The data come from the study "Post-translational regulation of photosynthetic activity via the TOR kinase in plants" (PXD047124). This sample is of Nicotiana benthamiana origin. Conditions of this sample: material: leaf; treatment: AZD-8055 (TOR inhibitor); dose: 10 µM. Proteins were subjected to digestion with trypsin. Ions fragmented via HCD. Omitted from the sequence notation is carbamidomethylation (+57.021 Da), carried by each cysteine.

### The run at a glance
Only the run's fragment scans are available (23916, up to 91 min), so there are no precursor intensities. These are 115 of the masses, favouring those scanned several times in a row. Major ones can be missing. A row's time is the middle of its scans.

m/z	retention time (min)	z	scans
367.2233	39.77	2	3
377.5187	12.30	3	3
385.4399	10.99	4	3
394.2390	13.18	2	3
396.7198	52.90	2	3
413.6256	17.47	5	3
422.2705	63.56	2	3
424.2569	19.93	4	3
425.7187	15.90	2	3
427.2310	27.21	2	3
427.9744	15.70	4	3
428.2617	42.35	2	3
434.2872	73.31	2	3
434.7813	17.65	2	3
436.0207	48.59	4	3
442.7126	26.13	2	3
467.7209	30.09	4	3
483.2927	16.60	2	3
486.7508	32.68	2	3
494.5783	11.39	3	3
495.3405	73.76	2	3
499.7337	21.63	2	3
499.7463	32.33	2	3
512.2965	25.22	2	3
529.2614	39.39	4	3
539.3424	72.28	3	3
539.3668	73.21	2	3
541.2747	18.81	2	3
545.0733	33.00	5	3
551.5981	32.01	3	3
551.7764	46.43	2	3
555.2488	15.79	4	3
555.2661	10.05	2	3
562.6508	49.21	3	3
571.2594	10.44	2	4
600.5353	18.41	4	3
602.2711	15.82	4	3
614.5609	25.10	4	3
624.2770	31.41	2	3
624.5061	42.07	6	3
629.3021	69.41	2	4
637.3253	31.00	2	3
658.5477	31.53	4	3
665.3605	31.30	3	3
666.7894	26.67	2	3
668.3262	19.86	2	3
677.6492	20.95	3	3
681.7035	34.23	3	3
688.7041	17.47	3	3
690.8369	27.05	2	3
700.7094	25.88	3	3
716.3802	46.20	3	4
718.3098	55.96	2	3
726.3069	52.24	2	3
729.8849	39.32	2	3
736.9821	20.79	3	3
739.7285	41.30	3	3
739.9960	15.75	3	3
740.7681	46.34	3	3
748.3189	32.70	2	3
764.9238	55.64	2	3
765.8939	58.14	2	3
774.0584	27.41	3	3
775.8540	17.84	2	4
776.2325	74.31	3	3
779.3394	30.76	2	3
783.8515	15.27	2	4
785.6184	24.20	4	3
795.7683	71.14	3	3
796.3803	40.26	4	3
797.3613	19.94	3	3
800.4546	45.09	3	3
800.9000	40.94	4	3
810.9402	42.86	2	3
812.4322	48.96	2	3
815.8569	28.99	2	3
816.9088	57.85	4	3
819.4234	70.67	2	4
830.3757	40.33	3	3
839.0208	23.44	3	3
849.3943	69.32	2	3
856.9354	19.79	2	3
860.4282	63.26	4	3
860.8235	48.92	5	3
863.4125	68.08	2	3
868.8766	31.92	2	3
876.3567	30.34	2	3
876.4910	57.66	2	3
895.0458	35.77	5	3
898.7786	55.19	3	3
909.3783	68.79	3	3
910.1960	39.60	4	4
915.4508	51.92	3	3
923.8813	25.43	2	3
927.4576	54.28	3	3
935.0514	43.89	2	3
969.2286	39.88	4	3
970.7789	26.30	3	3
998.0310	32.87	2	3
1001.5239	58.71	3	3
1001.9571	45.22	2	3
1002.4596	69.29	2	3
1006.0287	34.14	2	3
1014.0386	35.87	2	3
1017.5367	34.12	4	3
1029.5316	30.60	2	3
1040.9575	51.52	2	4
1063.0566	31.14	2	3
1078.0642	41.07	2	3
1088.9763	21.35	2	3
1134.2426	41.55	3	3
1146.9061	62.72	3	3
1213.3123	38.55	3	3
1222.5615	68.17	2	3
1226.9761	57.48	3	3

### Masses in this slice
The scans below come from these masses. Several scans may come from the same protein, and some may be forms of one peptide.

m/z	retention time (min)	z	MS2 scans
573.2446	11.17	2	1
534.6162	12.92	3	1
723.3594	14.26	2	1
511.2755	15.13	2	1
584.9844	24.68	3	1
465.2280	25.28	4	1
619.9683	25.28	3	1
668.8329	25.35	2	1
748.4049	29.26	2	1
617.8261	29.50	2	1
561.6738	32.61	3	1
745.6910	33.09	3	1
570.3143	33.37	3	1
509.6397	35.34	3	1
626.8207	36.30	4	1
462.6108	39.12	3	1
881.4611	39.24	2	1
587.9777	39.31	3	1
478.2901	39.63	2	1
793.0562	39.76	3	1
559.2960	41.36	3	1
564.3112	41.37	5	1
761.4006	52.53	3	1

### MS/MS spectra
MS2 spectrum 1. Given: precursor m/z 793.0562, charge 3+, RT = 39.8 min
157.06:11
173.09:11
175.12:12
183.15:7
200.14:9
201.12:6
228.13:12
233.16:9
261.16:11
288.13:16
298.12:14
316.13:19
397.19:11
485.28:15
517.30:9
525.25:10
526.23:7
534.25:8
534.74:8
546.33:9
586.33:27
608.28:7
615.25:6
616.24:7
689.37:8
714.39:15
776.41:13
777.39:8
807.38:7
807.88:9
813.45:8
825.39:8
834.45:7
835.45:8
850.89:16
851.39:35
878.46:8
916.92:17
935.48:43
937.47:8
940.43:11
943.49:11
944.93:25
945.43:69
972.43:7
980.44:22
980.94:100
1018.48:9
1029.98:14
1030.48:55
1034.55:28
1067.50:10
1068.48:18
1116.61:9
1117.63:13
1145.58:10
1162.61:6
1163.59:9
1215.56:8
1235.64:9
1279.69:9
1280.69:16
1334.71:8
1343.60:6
Best hit: YQAHDPLN(+0.98)QFQVGDFVQLEK (favoured) / YQAHDPLNQ(+0.98)FQVGDFVQLEK (outside chance)
From: Small ribosomal subunit protein uS17c (LOC107815349, A0A1S4C661, Nicotiana tabacum)
Labelled peaks for the first candidate: y4 = 517.30, b9-NH3++ = 526.23, b9++ = 534.74, b10++ = 608.28, b5 = 615.25, b7-H2O = 807.38, b7 = 825.39, y7 = 878.46, y8 = 935.48, b8 = 940.43, y9 = 1034.55, b9 = 1068.48, y10-NH3 = 1145.58, y10 = 1162.61, b10 = 1215.56, b11 = 1343.60

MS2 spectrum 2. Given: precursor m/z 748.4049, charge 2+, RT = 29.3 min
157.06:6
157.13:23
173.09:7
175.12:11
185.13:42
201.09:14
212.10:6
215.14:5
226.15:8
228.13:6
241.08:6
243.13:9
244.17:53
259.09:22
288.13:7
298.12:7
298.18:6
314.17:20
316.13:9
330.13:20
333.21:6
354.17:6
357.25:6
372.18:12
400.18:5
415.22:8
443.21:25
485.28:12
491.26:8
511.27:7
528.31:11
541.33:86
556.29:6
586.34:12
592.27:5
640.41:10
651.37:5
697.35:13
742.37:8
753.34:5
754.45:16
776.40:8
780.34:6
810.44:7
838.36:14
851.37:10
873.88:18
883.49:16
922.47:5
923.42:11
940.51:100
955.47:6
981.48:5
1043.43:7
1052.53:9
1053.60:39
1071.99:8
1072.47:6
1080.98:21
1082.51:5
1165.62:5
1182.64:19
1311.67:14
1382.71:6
Best hit: LAEELGENVPSLPK (secure)
From: a variant or close relative of Coatomer subunit alpha-1-like (LOC107817576, A0AC58RYI8, Nicotiana tabacum)
Labelled peaks: a2 = 157.13, internal AE-CO = 173.09, b2 = 185.13, internal AE = 201.09, internal EL-CO = 215.14, y2-H2O = 226.15, internal EE-H2O = 241.08, internal EL = 243.13, y2 = 244.17, internal EE = 259.09, internal PSL = 298.18, b3 = 314.17, internal AEE = 330.13, internal EEL-H2O = 354.17, y3 = 357.25, internal EEL = 372.18, internal GENV = 400.18, a4 = 415.22, b4 = 443.21, a5 = 528.31, y5 = 541.33, b5 = 556.29, y6 = 640.41, b7 = 742.37, y7 = 754.45, y8 = 883.49, y9 = 940.51, b9 = 955.47, b10 = 1052.53, y10 = 1053.60, y11-NH3 = 1165.62, y11 = 1182.64, y12 = 1311.67, y13 = 1382.71

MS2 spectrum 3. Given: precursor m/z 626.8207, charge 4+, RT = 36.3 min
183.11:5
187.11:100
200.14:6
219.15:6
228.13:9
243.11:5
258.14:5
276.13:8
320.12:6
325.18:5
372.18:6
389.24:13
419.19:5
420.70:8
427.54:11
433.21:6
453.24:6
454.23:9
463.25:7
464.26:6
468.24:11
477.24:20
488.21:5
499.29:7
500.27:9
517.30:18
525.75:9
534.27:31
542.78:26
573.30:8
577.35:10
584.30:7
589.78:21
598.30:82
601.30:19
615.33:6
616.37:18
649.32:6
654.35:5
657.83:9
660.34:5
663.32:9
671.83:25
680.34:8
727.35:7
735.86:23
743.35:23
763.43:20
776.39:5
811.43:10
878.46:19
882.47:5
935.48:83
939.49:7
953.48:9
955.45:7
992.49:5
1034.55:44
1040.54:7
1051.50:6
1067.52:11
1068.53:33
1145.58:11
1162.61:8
Best hit: KYQAHDPLNQFQVGDFVQLEK (secure)
From: Small ribosomal subunit protein uS17c (LOC107815349, A0A1S4C661, Nicotiana tabacum)
Labelled peaks: internal LN-CO = 200.14, internal LN = 228.13, internal NQ = 243.11, y2-H2O = 258.14, internal GDF = 320.12, internal PLN = 325.18, b6++ = 372.18, y3 = 389.24, internal VGDF = 419.19, b7++ = 420.70, internal PLNQ = 453.24, y8++ = 468.24, b8++ = 477.24, y4-H2O = 499.29, y4-NH3 = 500.27, y4 = 517.30, b9-NH3++ = 525.75, b9++ = 534.27, b10-NH3++ = 589.78, b10++ = 598.30, y5 = 616.37, b11++ = 671.83, b12-NH3++ = 727.35, b12++ = 735.86, b6 = 743.35, y6 = 763.43, y13++ = 776.39, y7 = 878.46, y8 = 935.48, b8 = 953.48, y9 = 1034.55, b9 = 1067.52, y10-NH3 = 1145.58, y10 = 1162.61

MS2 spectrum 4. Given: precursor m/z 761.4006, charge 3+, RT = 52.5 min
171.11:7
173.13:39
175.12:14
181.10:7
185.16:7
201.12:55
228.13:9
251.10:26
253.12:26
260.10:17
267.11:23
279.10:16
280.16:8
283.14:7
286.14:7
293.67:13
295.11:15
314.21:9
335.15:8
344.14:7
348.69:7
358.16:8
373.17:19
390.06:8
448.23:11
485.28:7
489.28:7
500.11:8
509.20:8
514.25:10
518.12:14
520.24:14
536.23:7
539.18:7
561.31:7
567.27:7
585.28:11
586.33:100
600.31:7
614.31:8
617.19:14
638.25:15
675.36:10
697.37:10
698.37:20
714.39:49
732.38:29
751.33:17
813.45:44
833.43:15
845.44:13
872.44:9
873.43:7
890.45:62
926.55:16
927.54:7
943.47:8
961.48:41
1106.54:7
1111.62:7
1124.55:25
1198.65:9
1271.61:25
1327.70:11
Best hit: SLLPTVTDAIFYAGTGNLLCR (secure)
From: a variant or close relative of Coatomer subunit alpha-1-like (LOC107817576, A0AC58RYI8, Nicotiana tabacum)
Labelled peaks: a2 = 173.13, y1 = 175.12, b2 = 201.12, b3 = 314.21, y2 = 335.15, y3 = 448.23, internal PTVTD = 514.25, y4 = 561.31, internal PTVTDA = 585.28, y5 = 675.36, y6 = 732.38, y7 = 833.43, y8-H2O = 872.44, y8 = 890.45, y9-H2O = 943.47, y9 = 961.48, y10-H2O = 1106.54, y10 = 1124.55, y11 = 1271.61

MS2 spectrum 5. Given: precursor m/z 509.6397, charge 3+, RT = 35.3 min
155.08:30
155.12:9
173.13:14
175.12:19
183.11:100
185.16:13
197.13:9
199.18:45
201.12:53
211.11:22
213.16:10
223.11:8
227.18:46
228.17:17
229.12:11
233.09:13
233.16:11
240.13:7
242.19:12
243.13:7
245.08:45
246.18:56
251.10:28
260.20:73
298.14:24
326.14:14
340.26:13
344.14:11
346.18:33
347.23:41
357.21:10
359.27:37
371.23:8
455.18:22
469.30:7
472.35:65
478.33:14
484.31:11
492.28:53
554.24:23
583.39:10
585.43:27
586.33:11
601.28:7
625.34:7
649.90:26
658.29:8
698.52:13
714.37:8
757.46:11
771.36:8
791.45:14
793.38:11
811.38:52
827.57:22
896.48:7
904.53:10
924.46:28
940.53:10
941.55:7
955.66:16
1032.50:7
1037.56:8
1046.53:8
Best hit: EVDEVKELIIIVK (secure)
From: a variant or close relative of Coatomer subunit alpha-1-like (LOC107817576, A0AC58RYI8, Nicotiana tabacum)
Labelled peaks: a2 = 201.12, b2-H2O = 211.11, y2-H2O = 228.17, b2 = 229.12, y2 = 246.18, b3-H2O = 326.14, internal LII = 340.26, b3 = 344.14, internal EVK = 357.21, y3 = 359.27, internal KEL = 371.23, b4-H2O = 455.18, internal ELII = 469.30, y4 = 472.35, y8++ = 478.33, internal KELI = 484.31, b5-H2O = 554.24, y10-H2O++ = 583.39, y5 = 585.43, y11++ = 649.90, y6 = 698.52, b7-H2O = 811.38, y7 = 827.57, b8-H2O = 924.46, y8 = 955.66, b9-H2O = 1037.56

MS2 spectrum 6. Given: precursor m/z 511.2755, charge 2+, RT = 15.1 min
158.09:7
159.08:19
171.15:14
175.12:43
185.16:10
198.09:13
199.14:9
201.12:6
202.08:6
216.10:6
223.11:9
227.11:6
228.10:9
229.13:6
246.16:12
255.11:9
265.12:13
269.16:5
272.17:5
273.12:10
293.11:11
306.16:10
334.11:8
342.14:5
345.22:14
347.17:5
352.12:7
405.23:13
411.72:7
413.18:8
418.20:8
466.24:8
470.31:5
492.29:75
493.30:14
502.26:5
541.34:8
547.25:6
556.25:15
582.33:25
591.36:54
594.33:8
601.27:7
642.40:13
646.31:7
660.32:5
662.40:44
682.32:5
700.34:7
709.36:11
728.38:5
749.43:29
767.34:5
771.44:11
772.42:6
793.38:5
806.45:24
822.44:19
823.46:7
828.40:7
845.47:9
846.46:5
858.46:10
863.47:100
Best hit: GTGGSAVFVAR (secure)
From: a variant or close relative of Coatomer subunit alpha-1-like (LOC107817576, A0AC58RYI8, Nicotiana tabacum)
Labelled peaks: y1-NH3 = 158.09, b2 = 159.08, y1 = 175.12, b3-H2O = 198.09, internal GGS = 202.08, b3 = 216.10, y2-NH3 = 229.13, y2 = 246.16, b4-H2O = 255.11, b4 = 273.12, b5-H2O = 342.14, y3 = 345.22, b6-H2O = 413.18, y4 = 492.29, p-H2O++ = 502.26, y5 = 591.36, y6 = 662.40, y7 = 749.43, y8 = 806.45, y9-H2O = 845.47, y9 = 863.47
Likely interfering peptide: DDFVEQDR (2+), giving y3 = 418.20, y4 = 547.25, y5 = 646.31, y6 = 793.38

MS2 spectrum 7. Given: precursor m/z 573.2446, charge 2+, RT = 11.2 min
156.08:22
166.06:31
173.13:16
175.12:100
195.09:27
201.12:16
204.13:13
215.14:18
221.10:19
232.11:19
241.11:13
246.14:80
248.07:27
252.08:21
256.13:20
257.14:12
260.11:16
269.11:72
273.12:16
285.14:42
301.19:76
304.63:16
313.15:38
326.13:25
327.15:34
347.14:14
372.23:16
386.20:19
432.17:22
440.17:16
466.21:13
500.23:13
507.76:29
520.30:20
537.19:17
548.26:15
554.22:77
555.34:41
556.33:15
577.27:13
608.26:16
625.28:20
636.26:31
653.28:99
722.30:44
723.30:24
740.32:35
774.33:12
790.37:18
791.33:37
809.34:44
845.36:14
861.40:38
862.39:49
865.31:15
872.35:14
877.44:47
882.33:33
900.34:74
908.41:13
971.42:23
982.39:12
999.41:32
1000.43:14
Best hit: GHMNNVSCVQ (secure)
From: a variant or close relative of Coatomer subunit alpha-1-like (LOC107817576, A0AC58RYI8, Nicotiana tabacum)
Labelled peaks: b2 = 195.09, y2 = 246.14, b3 = 326.13, b6++ = 327.15, internal VSC = 347.14, b4 = 440.17, b5-NH3 = 537.19, b5 = 554.22, a6 = 625.28, b6-NH3 = 636.26, b6 = 653.28, b7-H2O = 722.30, b7-NH3 = 723.30, b7 = 740.32, a8 = 872.35, b8-H2O = 882.33, b8 = 900.34, a9 = 971.42, b9-NH3 = 982.39, b9 = 999.41

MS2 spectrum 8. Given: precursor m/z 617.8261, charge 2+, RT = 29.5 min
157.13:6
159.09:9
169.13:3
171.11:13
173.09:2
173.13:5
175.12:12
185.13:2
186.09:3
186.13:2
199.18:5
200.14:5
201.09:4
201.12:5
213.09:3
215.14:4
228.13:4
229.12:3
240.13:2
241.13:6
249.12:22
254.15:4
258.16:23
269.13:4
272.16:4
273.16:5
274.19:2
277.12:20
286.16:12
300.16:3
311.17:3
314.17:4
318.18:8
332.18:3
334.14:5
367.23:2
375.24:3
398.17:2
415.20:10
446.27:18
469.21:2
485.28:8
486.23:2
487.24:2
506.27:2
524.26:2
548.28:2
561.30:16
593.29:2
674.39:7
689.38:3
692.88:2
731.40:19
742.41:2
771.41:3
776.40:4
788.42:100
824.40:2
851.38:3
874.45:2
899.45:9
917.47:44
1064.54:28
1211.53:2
Best hit: GIFEGGLDATVR (secure)
From: a variant or close relative of Coatomer subunit alpha-1-like (LOC107817576, A0AC58RYI8, Nicotiana tabacum)
Labelled peaks: b2 = 171.11, internal AT = 173.09, internal TV-CO = 173.13, y1 = 175.12, internal TV = 201.12, internal GGL = 228.13, internal LD = 229.12, internal FE-CO = 249.12, internal ATV-H2O = 254.15, internal ATV = 272.16, y2 = 274.19, internal FE = 277.12, internal LDA = 300.16, b3 = 318.18, internal FEG = 334.14, y3 = 375.24, y4 = 446.27, b5-H2O = 486.23, y10-NH3++ = 524.26, y5 = 561.30, y6 = 674.39, y7 = 731.40, y8 = 788.42, y9-H2O = 899.45, y9 = 917.47, y10 = 1064.54

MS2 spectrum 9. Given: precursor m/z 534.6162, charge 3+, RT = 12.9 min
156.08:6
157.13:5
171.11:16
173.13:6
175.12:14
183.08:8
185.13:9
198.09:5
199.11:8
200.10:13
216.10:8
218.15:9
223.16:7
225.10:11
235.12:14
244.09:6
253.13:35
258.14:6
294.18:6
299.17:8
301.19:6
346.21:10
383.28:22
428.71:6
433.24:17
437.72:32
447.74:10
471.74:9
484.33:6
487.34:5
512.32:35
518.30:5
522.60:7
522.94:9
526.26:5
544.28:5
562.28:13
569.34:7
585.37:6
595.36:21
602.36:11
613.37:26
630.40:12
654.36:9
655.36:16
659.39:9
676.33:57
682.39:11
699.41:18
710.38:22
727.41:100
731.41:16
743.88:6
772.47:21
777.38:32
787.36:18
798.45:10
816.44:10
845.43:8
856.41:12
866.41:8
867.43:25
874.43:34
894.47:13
Best hit: RLLETNPTNESQAK at M+1 (secure)
From: a variant or close relative of Coatomer subunit alpha-1-like (LOC107817576, A0AC58RYI8, Nicotiana tabacum)
Labelled peaks: internal PT-CO = 171.11, internal TN-H2O = 198.09, internal PT = 199.11, internal QA = 200.10, internal TN = 216.10, y2 = 218.15, internal NE = 244.09, y3 = 346.21, b3 = 383.28, y8-H2O++ = 428.71, y4 = 433.24, y8++ = 437.72, a4 = 484.33, b4 = 512.32, y5-H2O = 544.28, y5 = 562.28, a5 = 585.37, b5-H2O = 595.36, b5 = 613.37, y6 = 676.33, a6 = 699.41, b6-NH3 = 710.38, b6 = 727.41, y7 = 777.38, y8-H2O = 856.41, y8 = 874.43

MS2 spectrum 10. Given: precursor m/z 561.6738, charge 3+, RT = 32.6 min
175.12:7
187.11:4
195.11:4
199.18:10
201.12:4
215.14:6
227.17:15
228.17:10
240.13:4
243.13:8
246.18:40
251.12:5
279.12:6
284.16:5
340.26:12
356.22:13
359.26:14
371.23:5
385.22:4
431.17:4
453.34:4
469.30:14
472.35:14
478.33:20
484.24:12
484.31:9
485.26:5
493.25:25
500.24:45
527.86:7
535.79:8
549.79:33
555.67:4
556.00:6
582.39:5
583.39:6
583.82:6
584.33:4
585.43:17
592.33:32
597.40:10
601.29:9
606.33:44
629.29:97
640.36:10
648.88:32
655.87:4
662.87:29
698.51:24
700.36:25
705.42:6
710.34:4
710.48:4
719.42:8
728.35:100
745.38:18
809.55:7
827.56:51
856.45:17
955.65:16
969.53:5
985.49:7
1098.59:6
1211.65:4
Relative to scan 5, the neutral mass is about 156.10 Da heavier. Recurring here: scan 5's y2, y3, y4, y5, y6, y7, y8 and y8++. Moved by the same mass: that scan's b2 to 385.22 (b3 here), b3 to 500.24 (b4 here).
Best hit: REVDEVKELIIIVK (secure)
From: a variant or close relative of Coatomer subunit alpha-1-like (LOC107817576, A0AC58RYI8, Nicotiana tabacum)
Labelled peaks: internal LI-CO = 199.18, internal EL-CO = 215.14, internal LI = 227.17, y2-H2O = 228.17, internal EL = 243.13, y2 = 246.18, internal LII = 340.26, internal ELI = 356.22, y3 = 359.26, internal KEL = 371.23, b3 = 385.22, internal LIII = 453.34, internal ELII = 469.30, y4 = 472.35, y8++ = 478.33, b8-H2O++ = 484.24, internal KELI = 484.31, b8++ = 493.25, b4 = 500.24, y9++ = 527.86, b9++ = 549.79, p-H2O+++ = 555.67, p-NH3+++ = 556.00, y5 = 585.43, a5 = 601.29, b10++ = 606.33, b5 = 629.29, b11++ = 662.87, y6 = 698.51, a6 = 700.36, b6-H2O = 710.34, b12++ = 719.42, b6 = 728.35, y7-H2O = 809.55, y7 = 827.56, b7 = 856.45, y8 = 955.65, b8 = 985.49, b10 = 1211.65

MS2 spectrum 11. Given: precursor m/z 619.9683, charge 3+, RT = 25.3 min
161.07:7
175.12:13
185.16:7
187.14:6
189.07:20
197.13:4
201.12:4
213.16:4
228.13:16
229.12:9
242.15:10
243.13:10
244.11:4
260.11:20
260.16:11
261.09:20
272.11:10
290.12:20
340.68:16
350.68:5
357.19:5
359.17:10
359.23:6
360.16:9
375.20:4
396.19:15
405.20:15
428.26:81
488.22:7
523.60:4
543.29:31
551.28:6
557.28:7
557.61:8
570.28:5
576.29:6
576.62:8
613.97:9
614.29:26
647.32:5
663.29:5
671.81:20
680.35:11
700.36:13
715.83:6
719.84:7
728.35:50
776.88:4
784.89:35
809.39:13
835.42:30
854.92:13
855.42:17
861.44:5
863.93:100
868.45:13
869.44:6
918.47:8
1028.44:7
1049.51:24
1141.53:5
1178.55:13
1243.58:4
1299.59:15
Best hit: MGTLIDRFDEHDGPVR (secure)
From: Coatomer subunit alpha-1-like (LOC107817576, A0AC58RYI8, Nicotiana tabacum)
Labelled peaks: a2 = 161.07, y1 = 175.12, b2 = 189.07, internal PV = 197.13, internal ID-CO = 201.12, internal ID = 229.12, b3-H2O = 272.11, b3 = 290.12, y6++ = 340.68, y7-H2O++ = 396.19, y7++ = 405.20, y4 = 428.26, y13+++ = 523.60, y5 = 543.29, y14+++ = 557.28, y14+++ 13C = 557.61, y15+++ = 576.29, y15+++ 13C = 576.62, p-H2O+++ = 613.97, y10++ = 614.29, y11-NH3++ = 663.29, y11++ = 671.81, y6 = 680.35, b12++ = 715.83, y12-NH3++ = 719.84, y12++ = 728.35, y13++ = 784.89, y7 = 809.39, y14++ = 835.42, y15-H2O++ = 854.92, y15-NH3++ = 855.42, y15++ = 863.93, b9 = 1049.51, b10 = 1178.55

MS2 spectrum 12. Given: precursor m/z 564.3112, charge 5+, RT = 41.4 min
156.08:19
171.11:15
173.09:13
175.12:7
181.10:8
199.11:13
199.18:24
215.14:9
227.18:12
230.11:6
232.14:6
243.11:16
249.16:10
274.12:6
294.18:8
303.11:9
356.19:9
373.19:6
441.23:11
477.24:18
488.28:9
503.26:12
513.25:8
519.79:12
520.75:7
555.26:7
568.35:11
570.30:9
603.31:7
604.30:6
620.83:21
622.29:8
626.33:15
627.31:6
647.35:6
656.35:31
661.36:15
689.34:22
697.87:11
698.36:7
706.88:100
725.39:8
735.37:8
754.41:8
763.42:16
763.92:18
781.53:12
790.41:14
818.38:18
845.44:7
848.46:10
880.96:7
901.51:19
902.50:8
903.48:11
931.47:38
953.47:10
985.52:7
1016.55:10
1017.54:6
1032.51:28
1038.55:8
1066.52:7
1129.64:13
Best hit: ILENAGHLPLAYITATTHGLKDIAER (secure)
From: a variant or close relative of Coatomer subunit alpha-1-like (LOC107817576, A0AC58RYI8, Nicotiana tabacum)
Labelled peaks: internal GL = 171.11, internal TA = 173.09, y1 = 175.12, a2 = 199.18, internal IT = 215.14, b2 = 227.18, internal NAG = 243.11, y4 = 488.28, y9++ = 519.79, y10++ = 570.30, y5 = 603.31, y11++ = 620.83, y12-H2O++ = 647.35, y12++ = 656.35, y13-H2O++ = 697.87, y13-NH3++ = 698.36, y13++ = 706.88, b7 = 735.37, y14-H2O++ = 754.41, y14++ = 763.42, y14++ 13C = 763.92, b8 = 848.46, y8 = 901.51, y18++ = 985.52, y9 = 1038.55, b11 = 1129.64

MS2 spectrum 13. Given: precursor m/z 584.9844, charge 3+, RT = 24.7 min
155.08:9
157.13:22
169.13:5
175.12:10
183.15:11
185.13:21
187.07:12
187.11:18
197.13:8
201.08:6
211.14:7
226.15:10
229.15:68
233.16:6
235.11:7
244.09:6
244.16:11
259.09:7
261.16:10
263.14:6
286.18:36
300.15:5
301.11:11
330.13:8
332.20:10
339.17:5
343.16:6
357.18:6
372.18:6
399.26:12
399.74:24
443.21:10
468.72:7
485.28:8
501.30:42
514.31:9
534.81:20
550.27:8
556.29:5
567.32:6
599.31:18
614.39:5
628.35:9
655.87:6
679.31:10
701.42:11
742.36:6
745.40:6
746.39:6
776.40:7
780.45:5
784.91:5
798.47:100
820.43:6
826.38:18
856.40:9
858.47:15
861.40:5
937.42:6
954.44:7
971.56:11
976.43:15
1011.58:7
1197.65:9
Compared with scan 2, the neutral mass is about 257.14 Da heavier. The peaks in common include that scan's b2, b4, b5 and b7. Shifted by that mass: that scan's y2 to 501.30 (y4 here), y3 to 614.39 (y5 here), y5 to 798.47 (y7 here), y7 to 1011.58 (y9 here), y9 to 1197.65 (y11 here).
Best hit: LAEELGENVPSLPKEK (secure)
From: a variant or close relative of Coatomer subunit alpha-1-like (LOC107817576, A0AC58RYI8, Nicotiana tabacum)
Labelled peaks: a2 = 157.13, internal VP-CO = 169.13, internal LP-CO = 183.15, b2 = 185.13, internal GE = 187.07, internal VP = 197.13, internal AE = 201.08, internal LP = 211.14, internal PK = 226.15, internal EN = 244.09, internal EE = 259.09, a3 = 286.18, internal ELG = 300.15, internal GEN = 301.11, internal AEE = 330.13, internal ENV = 343.16, y7++ = 399.74, b4 = 443.21, y4 = 501.30, b5 = 556.29, y5 = 614.39, y12++ = 655.87, y6 = 701.42, b7 = 742.36, y14-NH3++ = 776.40, y7-H2O = 780.45, y14++ = 784.91, y7 = 798.47, y15++ = 820.43, b8 = 856.40, y9 = 1011.58, y11 = 1197.65

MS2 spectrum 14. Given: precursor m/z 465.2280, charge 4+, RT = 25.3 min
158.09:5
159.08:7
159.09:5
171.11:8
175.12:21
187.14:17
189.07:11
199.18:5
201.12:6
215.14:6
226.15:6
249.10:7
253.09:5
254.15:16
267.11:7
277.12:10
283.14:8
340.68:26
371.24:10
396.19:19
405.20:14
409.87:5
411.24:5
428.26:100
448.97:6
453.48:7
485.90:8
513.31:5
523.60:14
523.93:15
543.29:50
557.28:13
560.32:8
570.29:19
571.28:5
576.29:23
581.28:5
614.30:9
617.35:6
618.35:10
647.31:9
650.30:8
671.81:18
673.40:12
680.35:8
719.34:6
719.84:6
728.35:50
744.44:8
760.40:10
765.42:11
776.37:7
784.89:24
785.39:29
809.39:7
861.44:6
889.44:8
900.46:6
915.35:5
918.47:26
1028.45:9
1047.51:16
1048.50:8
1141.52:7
The same neutral mass as scan 11, in a different charge state and at about the same time. The peaks in common include that scan's y7++, y10++, y11++, y12++, y13++, y13+++, y14+++ and y15+++.
Best hit: MGTLIDRFDEHDGPVR (secure)
From: Coatomer subunit alpha-1-like (LOC107817576, A0AC58RYI8, Nicotiana tabacum)
Labelled peaks: y1-NH3 = 158.09, internal GT = 159.08, y1 = 175.12, internal TL-CO = 187.14, b2 = 189.07, internal TL = 215.14, internal EH-H2O = 249.10, internal HD = 253.09, internal GPV = 254.15, internal EH = 267.11, y6++ = 340.68, y3 = 371.24, y7-H2O++ = 396.19, y7++ = 405.20, y10+++ = 409.87, y4-NH3 = 411.24, y4 = 428.26, y12+++ = 485.90, y13+++ = 523.60, y13+++ 13C = 523.93, y5 = 543.29, y14+++ = 557.28, y15+++ = 576.29, y10++ = 614.30, y11++ = 671.81, y6 = 680.35, y12-H2O++ = 719.34, y12-NH3++ = 719.84, y12++ = 728.35, y13++ = 784.89, y13++ 13C = 785.39, y7 = 809.39

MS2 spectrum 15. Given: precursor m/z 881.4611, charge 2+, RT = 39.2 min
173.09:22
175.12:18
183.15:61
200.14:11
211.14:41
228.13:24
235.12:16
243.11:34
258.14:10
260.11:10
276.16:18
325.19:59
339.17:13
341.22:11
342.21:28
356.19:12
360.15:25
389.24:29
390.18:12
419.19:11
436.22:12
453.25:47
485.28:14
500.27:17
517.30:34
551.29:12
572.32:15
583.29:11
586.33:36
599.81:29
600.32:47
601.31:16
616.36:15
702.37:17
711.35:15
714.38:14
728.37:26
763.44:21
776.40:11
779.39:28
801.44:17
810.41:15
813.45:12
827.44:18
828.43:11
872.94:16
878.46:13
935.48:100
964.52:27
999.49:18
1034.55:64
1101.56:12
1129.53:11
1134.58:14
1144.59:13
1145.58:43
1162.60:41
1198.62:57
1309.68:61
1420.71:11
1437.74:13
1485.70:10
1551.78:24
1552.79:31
Relative to scan 3, the neutral mass is about 742.35 Da lighter. The peaks in common include that scan's y4, y5, y6, y7, y8, y9, y10 and y13++.
Best hit: PLNQFQVGDFVQLEK (secure)
From: Small ribosomal subunit protein uS17c (LOC107815349, A0A1S4C661, Nicotiana tabacum)
Labelled peaks: a2 = 183.15, internal LN-CO = 200.14, b2 = 211.14, internal LN = 228.13, internal NQ = 243.11, y2-H2O = 258.14, y2 = 276.16, b3 = 325.19, internal VQL = 341.22, internal LNQ = 356.19, y3 = 389.24, internal NQF = 390.18, internal VGDF = 419.19, b4-NH3 = 436.22, b4 = 453.25, y4-NH3 = 500.27, y4 = 517.30, a5 = 572.32, b5-NH3 = 583.29, b5 = 600.32, y5 = 616.36, b6-NH3 = 711.35, b6 = 728.37, y6 = 763.44, y13++ = 776.40, b7-NH3 = 810.41, b7 = 827.44, p-NH3++ = 872.94, y7 = 878.46, y8 = 935.48, b9 = 999.49, y9 = 1034.55, b10-NH3 = 1129.53, y10-H2O = 1144.59, y10-NH3 = 1145.58, y10 = 1162.60, y11 = 1309.68, y12-NH3 = 1420.71, y12 = 1437.74, y13 = 1551.78, y13 13C = 1552.79

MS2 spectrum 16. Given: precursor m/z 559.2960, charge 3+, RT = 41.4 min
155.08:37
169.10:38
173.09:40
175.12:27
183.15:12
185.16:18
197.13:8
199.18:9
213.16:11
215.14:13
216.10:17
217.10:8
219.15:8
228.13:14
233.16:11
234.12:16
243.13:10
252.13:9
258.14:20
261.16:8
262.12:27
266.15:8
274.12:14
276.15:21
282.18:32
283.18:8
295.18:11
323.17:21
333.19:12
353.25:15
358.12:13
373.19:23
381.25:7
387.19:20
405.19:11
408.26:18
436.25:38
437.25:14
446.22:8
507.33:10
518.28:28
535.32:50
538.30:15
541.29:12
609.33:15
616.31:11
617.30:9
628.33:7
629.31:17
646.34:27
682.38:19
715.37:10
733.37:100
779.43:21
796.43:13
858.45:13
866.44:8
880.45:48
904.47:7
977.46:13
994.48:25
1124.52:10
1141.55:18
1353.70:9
Best hit: GPPALVFNFSQLEEK (secure)
From: a variant or close relative of Coatomer subunit alpha-1-like (LOC107817576, A0AC58RYI8, Nicotiana tabacum)
Labelled peaks: b2 = 155.08, internal PA = 169.10, internal LV-CO = 185.16, internal LV = 213.16, internal LE-CO = 215.14, internal SQ = 216.10, b3-H2O = 234.12, internal LE = 243.13, b3 = 252.13, y2-H2O = 258.14, internal FN = 262.12, internal PPA = 266.15, y2 = 276.15, internal PAL = 282.18, a4 = 295.18, b4 = 323.17, internal PALV = 381.25, y3-H2O = 387.19, y3 = 405.19, a5 = 408.26, b5 = 436.25, a6 = 507.33, y4 = 518.28, b6 = 535.32, y5-H2O = 628.33, y5-NH3 = 629.31, y5 = 646.34, b7 = 682.38, y6 = 733.37, b8 = 796.43, y7 = 880.45, y8-NH3 = 977.46, y8 = 994.48, y9-NH3 = 1124.52, y9 = 1141.55, y11 = 1353.70

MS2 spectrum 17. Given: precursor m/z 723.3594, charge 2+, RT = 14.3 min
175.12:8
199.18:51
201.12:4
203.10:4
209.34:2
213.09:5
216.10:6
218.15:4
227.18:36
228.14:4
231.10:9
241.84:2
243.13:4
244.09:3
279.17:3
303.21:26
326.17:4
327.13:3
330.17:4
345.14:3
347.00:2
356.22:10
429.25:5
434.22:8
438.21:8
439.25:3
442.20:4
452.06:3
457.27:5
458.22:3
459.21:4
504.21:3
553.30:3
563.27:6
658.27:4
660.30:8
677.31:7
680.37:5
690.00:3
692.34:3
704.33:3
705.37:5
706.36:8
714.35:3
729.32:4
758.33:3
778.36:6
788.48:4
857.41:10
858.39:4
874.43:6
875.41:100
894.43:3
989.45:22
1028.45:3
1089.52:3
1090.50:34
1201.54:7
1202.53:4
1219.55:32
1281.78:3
Best hit: LLETNPTNESQ(+0.98)AK (probable)
From: a variant or close relative of Coatomer subunit alpha-1-like (LOC107817576, A0AC58RYI8, Nicotiana tabacum)
Labelled peaks: a2 = 199.18, y2-NH3 = 201.12, internal ET-CO = 203.10, internal ET-H2O = 213.09, internal TN = 216.10, y2 = 218.15, b2 = 227.18, internal ET = 231.10, internal LE = 243.13, internal NE = 244.09, internal ETN-H2O = 327.13, y3-NH3 = 330.17, internal ETN = 345.14, b3 = 356.22, y4 = 434.22, y8++ = 438.21, b4-H2O = 439.25, b4 = 457.27, internal LETN = 458.22, b5-H2O = 553.30, y5 = 563.27, y6 = 677.31, p-H2O++ = 714.35, y7 = 778.36, y8-H2O = 857.41, y8-NH3 = 858.39, y8 = 875.41, y9 = 989.45, y10 = 1090.50, y11-H2O = 1201.54, y11 = 1219.55

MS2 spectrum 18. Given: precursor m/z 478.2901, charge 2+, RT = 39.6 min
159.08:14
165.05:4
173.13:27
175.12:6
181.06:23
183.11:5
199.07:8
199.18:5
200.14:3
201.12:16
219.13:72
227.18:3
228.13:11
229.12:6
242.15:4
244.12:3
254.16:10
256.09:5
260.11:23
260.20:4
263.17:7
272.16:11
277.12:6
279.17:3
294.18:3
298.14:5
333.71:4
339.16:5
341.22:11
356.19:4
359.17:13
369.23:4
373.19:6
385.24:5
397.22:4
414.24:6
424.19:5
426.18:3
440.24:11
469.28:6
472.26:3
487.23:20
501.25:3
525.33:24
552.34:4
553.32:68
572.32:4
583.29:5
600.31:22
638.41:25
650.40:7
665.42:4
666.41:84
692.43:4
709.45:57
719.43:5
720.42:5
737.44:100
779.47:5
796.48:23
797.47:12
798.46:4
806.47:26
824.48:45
Best hit: RPWILASL (secure)
From: Coatomer subunit alpha-1-like (LOC107817576, A0AC58RYI8, Nicotiana tabacum)
Labelled peaks: internal AS = 159.08, internal IL-CO = 199.18, y2-H2O = 201.12, y2 = 219.13, internal IL = 227.18, b2 = 254.16, y3-H2O = 272.16, b5++ = 333.71, b6++ = 369.23, y4-H2O = 385.24, internal PWI = 397.22, b3 = 440.24, a4 = 525.33, b4 = 553.32, a5 = 638.41, b5 = 666.41, a6 = 709.45, b6-H2O = 719.43, b6-NH3 = 720.42, b6 = 737.44, a7 = 796.48, b7-H2O = 806.47, b7 = 824.48

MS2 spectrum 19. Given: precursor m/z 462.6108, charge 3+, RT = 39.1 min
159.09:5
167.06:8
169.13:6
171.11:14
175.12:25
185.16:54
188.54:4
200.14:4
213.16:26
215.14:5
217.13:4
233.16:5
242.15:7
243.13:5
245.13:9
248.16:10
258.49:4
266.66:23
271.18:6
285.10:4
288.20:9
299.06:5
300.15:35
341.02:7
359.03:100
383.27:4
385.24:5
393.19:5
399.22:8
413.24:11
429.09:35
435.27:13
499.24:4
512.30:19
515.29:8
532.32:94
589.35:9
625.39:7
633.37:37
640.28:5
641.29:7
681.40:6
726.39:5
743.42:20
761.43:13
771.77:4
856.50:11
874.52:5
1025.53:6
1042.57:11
Best hit: IVLGELQTPFIR (secure)
From: a variant or close relative of Coatomer subunit alpha-1-like (LOC107817576, A0AC58RYI8, Nicotiana tabacum)
Labelled peaks: internal LG = 171.11, y1 = 175.12, a2 = 185.16, b2 = 213.16, internal EL-CO = 215.14, internal PF-CO = 217.13, internal LQ = 242.15, internal EL = 243.13, internal PF = 245.13, y4++ = 266.66, y2-NH3 = 271.18, y2 = 288.20, internal LGE = 300.15, b4 = 383.27, internal VLGE = 399.22, internal LGEL = 413.24, y3 = 435.27, b5 = 512.30, y4-NH3 = 515.29, y4 = 532.32, b6 = 625.39, y5 = 633.37, y6-H2O = 743.42, y6 = 761.43, y7-H2O = 856.50, y7 = 874.52, y9-H2O = 1042.57

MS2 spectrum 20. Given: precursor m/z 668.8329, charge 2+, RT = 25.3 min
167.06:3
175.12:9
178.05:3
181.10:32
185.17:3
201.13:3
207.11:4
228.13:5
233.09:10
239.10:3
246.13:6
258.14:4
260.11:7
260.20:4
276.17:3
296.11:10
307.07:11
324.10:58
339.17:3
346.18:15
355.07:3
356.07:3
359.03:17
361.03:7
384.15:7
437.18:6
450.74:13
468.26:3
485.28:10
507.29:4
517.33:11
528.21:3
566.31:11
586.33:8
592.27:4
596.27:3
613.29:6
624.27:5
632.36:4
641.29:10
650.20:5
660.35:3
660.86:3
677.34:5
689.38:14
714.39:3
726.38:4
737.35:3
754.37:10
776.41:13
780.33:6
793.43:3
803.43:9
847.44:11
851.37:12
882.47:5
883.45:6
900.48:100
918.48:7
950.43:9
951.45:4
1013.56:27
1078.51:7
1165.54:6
Best hit: YCLPNGDSGIIK (secure)
From: a variant or close relative of Coatomer subunit alpha-1-like (LOC107817576, A0AC58RYI8, Nicotiana tabacum)
Labelled peaks: internal SGI = 258.14, y2 = 260.20, a2 = 296.11, b2 = 324.10, internal PNGD = 384.15, b3 = 437.18, y9++ = 450.74, y10++ = 507.29, y5 = 517.33, internal PNGDSG = 528.21, y6 = 632.36, y7 = 689.38, y8 = 803.43, y9-H2O = 882.47, y9-NH3 = 883.45, y9 = 900.48, y10 = 1013.56

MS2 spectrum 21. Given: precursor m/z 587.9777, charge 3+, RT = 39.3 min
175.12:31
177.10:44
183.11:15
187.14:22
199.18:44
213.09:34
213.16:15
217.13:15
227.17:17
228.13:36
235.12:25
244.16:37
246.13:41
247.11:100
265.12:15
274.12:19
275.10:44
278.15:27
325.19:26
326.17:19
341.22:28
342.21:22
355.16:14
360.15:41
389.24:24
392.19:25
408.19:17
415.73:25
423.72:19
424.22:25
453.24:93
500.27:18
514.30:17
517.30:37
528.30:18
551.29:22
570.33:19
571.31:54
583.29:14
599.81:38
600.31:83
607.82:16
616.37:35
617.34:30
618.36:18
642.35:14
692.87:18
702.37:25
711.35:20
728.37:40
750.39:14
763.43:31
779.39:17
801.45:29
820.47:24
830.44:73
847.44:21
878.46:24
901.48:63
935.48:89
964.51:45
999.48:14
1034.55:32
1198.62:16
The same neutral mass as scan 15, at another charge and at about the same time. The peaks in common include that scan's b9, y3, y4, y5, y6, y7, y8 and y9.
Best hit: PLNQFQVGDFVQLEK (secure)
From: Small ribosomal subunit protein uS17c (LOC107815349, A0A1S4C661, Nicotiana tabacum)
Labelled peaks: b3 = 325.19, internal VQL = 341.22, y3 = 389.24, b4 = 453.24, y4-NH3 = 500.27, y4 = 517.30, b5-NH3 = 583.29, b5 = 600.31, y5 = 616.37, b6-NH3 = 711.35, b6 = 728.37, y6 = 763.43, y7 = 878.46, y8 = 935.48, b9 = 999.48, y9 = 1034.55

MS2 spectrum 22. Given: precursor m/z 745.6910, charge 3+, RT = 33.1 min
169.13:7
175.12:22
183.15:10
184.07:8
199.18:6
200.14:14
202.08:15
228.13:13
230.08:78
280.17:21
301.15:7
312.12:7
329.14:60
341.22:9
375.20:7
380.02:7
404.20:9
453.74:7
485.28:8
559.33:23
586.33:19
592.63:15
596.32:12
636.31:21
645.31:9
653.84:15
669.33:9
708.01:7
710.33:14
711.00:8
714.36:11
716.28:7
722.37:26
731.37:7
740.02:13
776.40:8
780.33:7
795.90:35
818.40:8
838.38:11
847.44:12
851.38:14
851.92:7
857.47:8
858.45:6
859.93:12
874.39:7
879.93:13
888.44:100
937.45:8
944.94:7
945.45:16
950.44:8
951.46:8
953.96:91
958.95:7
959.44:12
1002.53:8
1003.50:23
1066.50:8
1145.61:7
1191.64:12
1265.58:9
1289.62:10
Best hit: NDVMGQFHDALYLGDVRER (secure)
From: a variant or close relative of Coatomer subunit alpha-1-like (LOC107817576, A0AC58RYI8, Nicotiana tabacum)
Labelled peaks: y1 = 175.12, a2 = 202.08, b2 = 230.08, y4++ = 280.17, a3 = 301.15, b3-NH3 = 312.12, b3 = 329.14, y4 = 559.33, y10++ = 596.32, y16+++ = 636.31, y11++ = 653.84, y17+++ = 669.33, y12++ = 722.37, y6 = 731.37, p-NH3+++ = 740.02, y13++ = 795.90, y14++ = 859.93, y15-NH3++ = 879.93, y15++ = 888.44, y16-NH3++ = 945.45, y16++ = 953.96, y17++ = 1003.50, y10 = 1191.64

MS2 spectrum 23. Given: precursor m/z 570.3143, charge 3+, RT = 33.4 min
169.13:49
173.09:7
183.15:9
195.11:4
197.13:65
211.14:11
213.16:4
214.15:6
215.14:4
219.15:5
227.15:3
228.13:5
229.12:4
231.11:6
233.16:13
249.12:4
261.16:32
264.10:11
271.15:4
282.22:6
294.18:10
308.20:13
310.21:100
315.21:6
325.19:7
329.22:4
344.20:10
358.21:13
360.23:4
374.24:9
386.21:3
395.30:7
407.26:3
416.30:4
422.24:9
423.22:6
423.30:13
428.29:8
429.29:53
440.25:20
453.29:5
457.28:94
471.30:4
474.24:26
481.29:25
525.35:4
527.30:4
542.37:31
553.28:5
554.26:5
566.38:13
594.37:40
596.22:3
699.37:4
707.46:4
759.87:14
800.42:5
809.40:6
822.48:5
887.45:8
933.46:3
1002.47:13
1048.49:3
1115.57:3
Best hit: NRPIIIDSTEYIFK (probable)
From: a variant or close relative of Coatomer subunit alpha-1-like (LOC107817576, A0AC58RYI8, Nicotiana tabacum)
Labelled peaks: b2 = 271.15, y2 = 294.18, y3 = 407.26, a4 = 453.29, b4 = 481.29, a5 = 566.38, b5 = 594.37, y5 = 699.37, b6 = 707.46, y6 = 800.42, b7 = 822.48, y7 = 887.45, y8 = 1002.47, y9 = 1115.57

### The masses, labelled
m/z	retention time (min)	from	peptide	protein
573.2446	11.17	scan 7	GHMNNVSCVQ	a variant or close relative of Coatomer subunit alpha-1-like (A0AC58RYI8)
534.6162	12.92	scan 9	RLLETNPTNESQAK at M+1	a variant or close relative of Coatomer subunit alpha-1-like (A0AC58RYI8)
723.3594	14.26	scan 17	LLETNPTNESQ(+0.98)AK	a variant or close relative of Coatomer subunit alpha-1-like (A0AC58RYI8)
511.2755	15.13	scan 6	GTGGSAVFVAR	a variant or close relative of Coatomer subunit alpha-1-like (A0AC58RYI8)
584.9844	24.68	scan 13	LAEELGENVPSLPKEK	a variant or close relative of Coatomer subunit alpha-1-like (A0AC58RYI8)
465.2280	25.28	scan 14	MGTLIDRFDEHDGPVR	Coatomer subunit alpha-1-like (A0AC58RYI8)
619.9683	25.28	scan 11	MGTLIDRFDEHDGPVR	Coatomer subunit alpha-1-like (A0AC58RYI8)
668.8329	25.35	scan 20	YCLPNGDSGIIK	a variant or close relative of Coatomer subunit alpha-1-like (A0AC58RYI8)
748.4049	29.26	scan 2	LAEELGENVPSLPK	a variant or close relative of Coatomer subunit alpha-1-like (A0AC58RYI8)
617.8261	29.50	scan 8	GIFEGGLDATVR	a variant or close relative of Coatomer subunit alpha-1-like (A0AC58RYI8)
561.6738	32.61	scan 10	REVDEVKELIIIVK	a variant or close relative of Coatomer subunit alpha-1-like (A0AC58RYI8)
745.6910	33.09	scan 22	NDVMGQFHDALYLGDVRER	a variant or close relative of Coatomer subunit alpha-1-like (A0AC58RYI8)
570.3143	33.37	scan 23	NRPIIIDSTEYIFK	a variant or close relative of Coatomer subunit alpha-1-like (A0AC58RYI8)
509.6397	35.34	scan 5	EVDEVKELIIIVK	a variant or close relative of Coatomer subunit alpha-1-like (A0AC58RYI8)
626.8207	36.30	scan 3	KYQAHDPLNQFQVGDFVQLEK	Small ribosomal subunit protein uS17c (A0A1S4C661)
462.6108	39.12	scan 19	IVLGELQTPFIR	a variant or close relative of Coatomer subunit alpha-1-like (A0AC58RYI8)
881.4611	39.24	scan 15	PLNQFQVGDFVQLEK	Small ribosomal subunit protein uS17c (A0A1S4C661)
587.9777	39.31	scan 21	PLNQFQVGDFVQLEK	Small ribosomal subunit protein uS17c (A0A1S4C661)
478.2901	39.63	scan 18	RPWILASL	Coatomer subunit alpha-1-like (A0AC58RYI8)
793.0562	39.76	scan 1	YQAHDPLN(+0.98)QFQVGDFVQLEK (site uncertain)	Small ribosomal subunit protein uS17c (A0A1S4C661)
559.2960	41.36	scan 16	GPPALVFNFSQLEEK	a variant or close relative of Coatomer subunit alpha-1-like (A0AC58RYI8)
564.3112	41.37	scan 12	ILENAGHLPLAYITATTHGLKDIAER	a variant or close relative of Coatomer subunit alpha-1-like (A0AC58RYI8)
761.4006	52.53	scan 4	SLLPTVTDAIFYAGTGNLLCR	a variant or close relative of Coatomer subunit alpha-1-like (A0AC58RYI8)

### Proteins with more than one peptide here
- Scans 1, 3, 15 and 21: 3 peptides of Small ribosomal subunit protein uS17c (LOC107815349, A0A1S4C661, Nicotiana tabacum). These scans cover residues 96-116 of its 158 residues.
- Scans 2, 4, 5, 6, 7, 8, 9, 10, 11, 12, 13, 14, 16, 17, 18, 19, 20, 22 and 23: 18 peptides of Coatomer subunit alpha-1-like (LOC107817576, A0AC58RYI8, Nicotiana tabacum) or of its close relatives.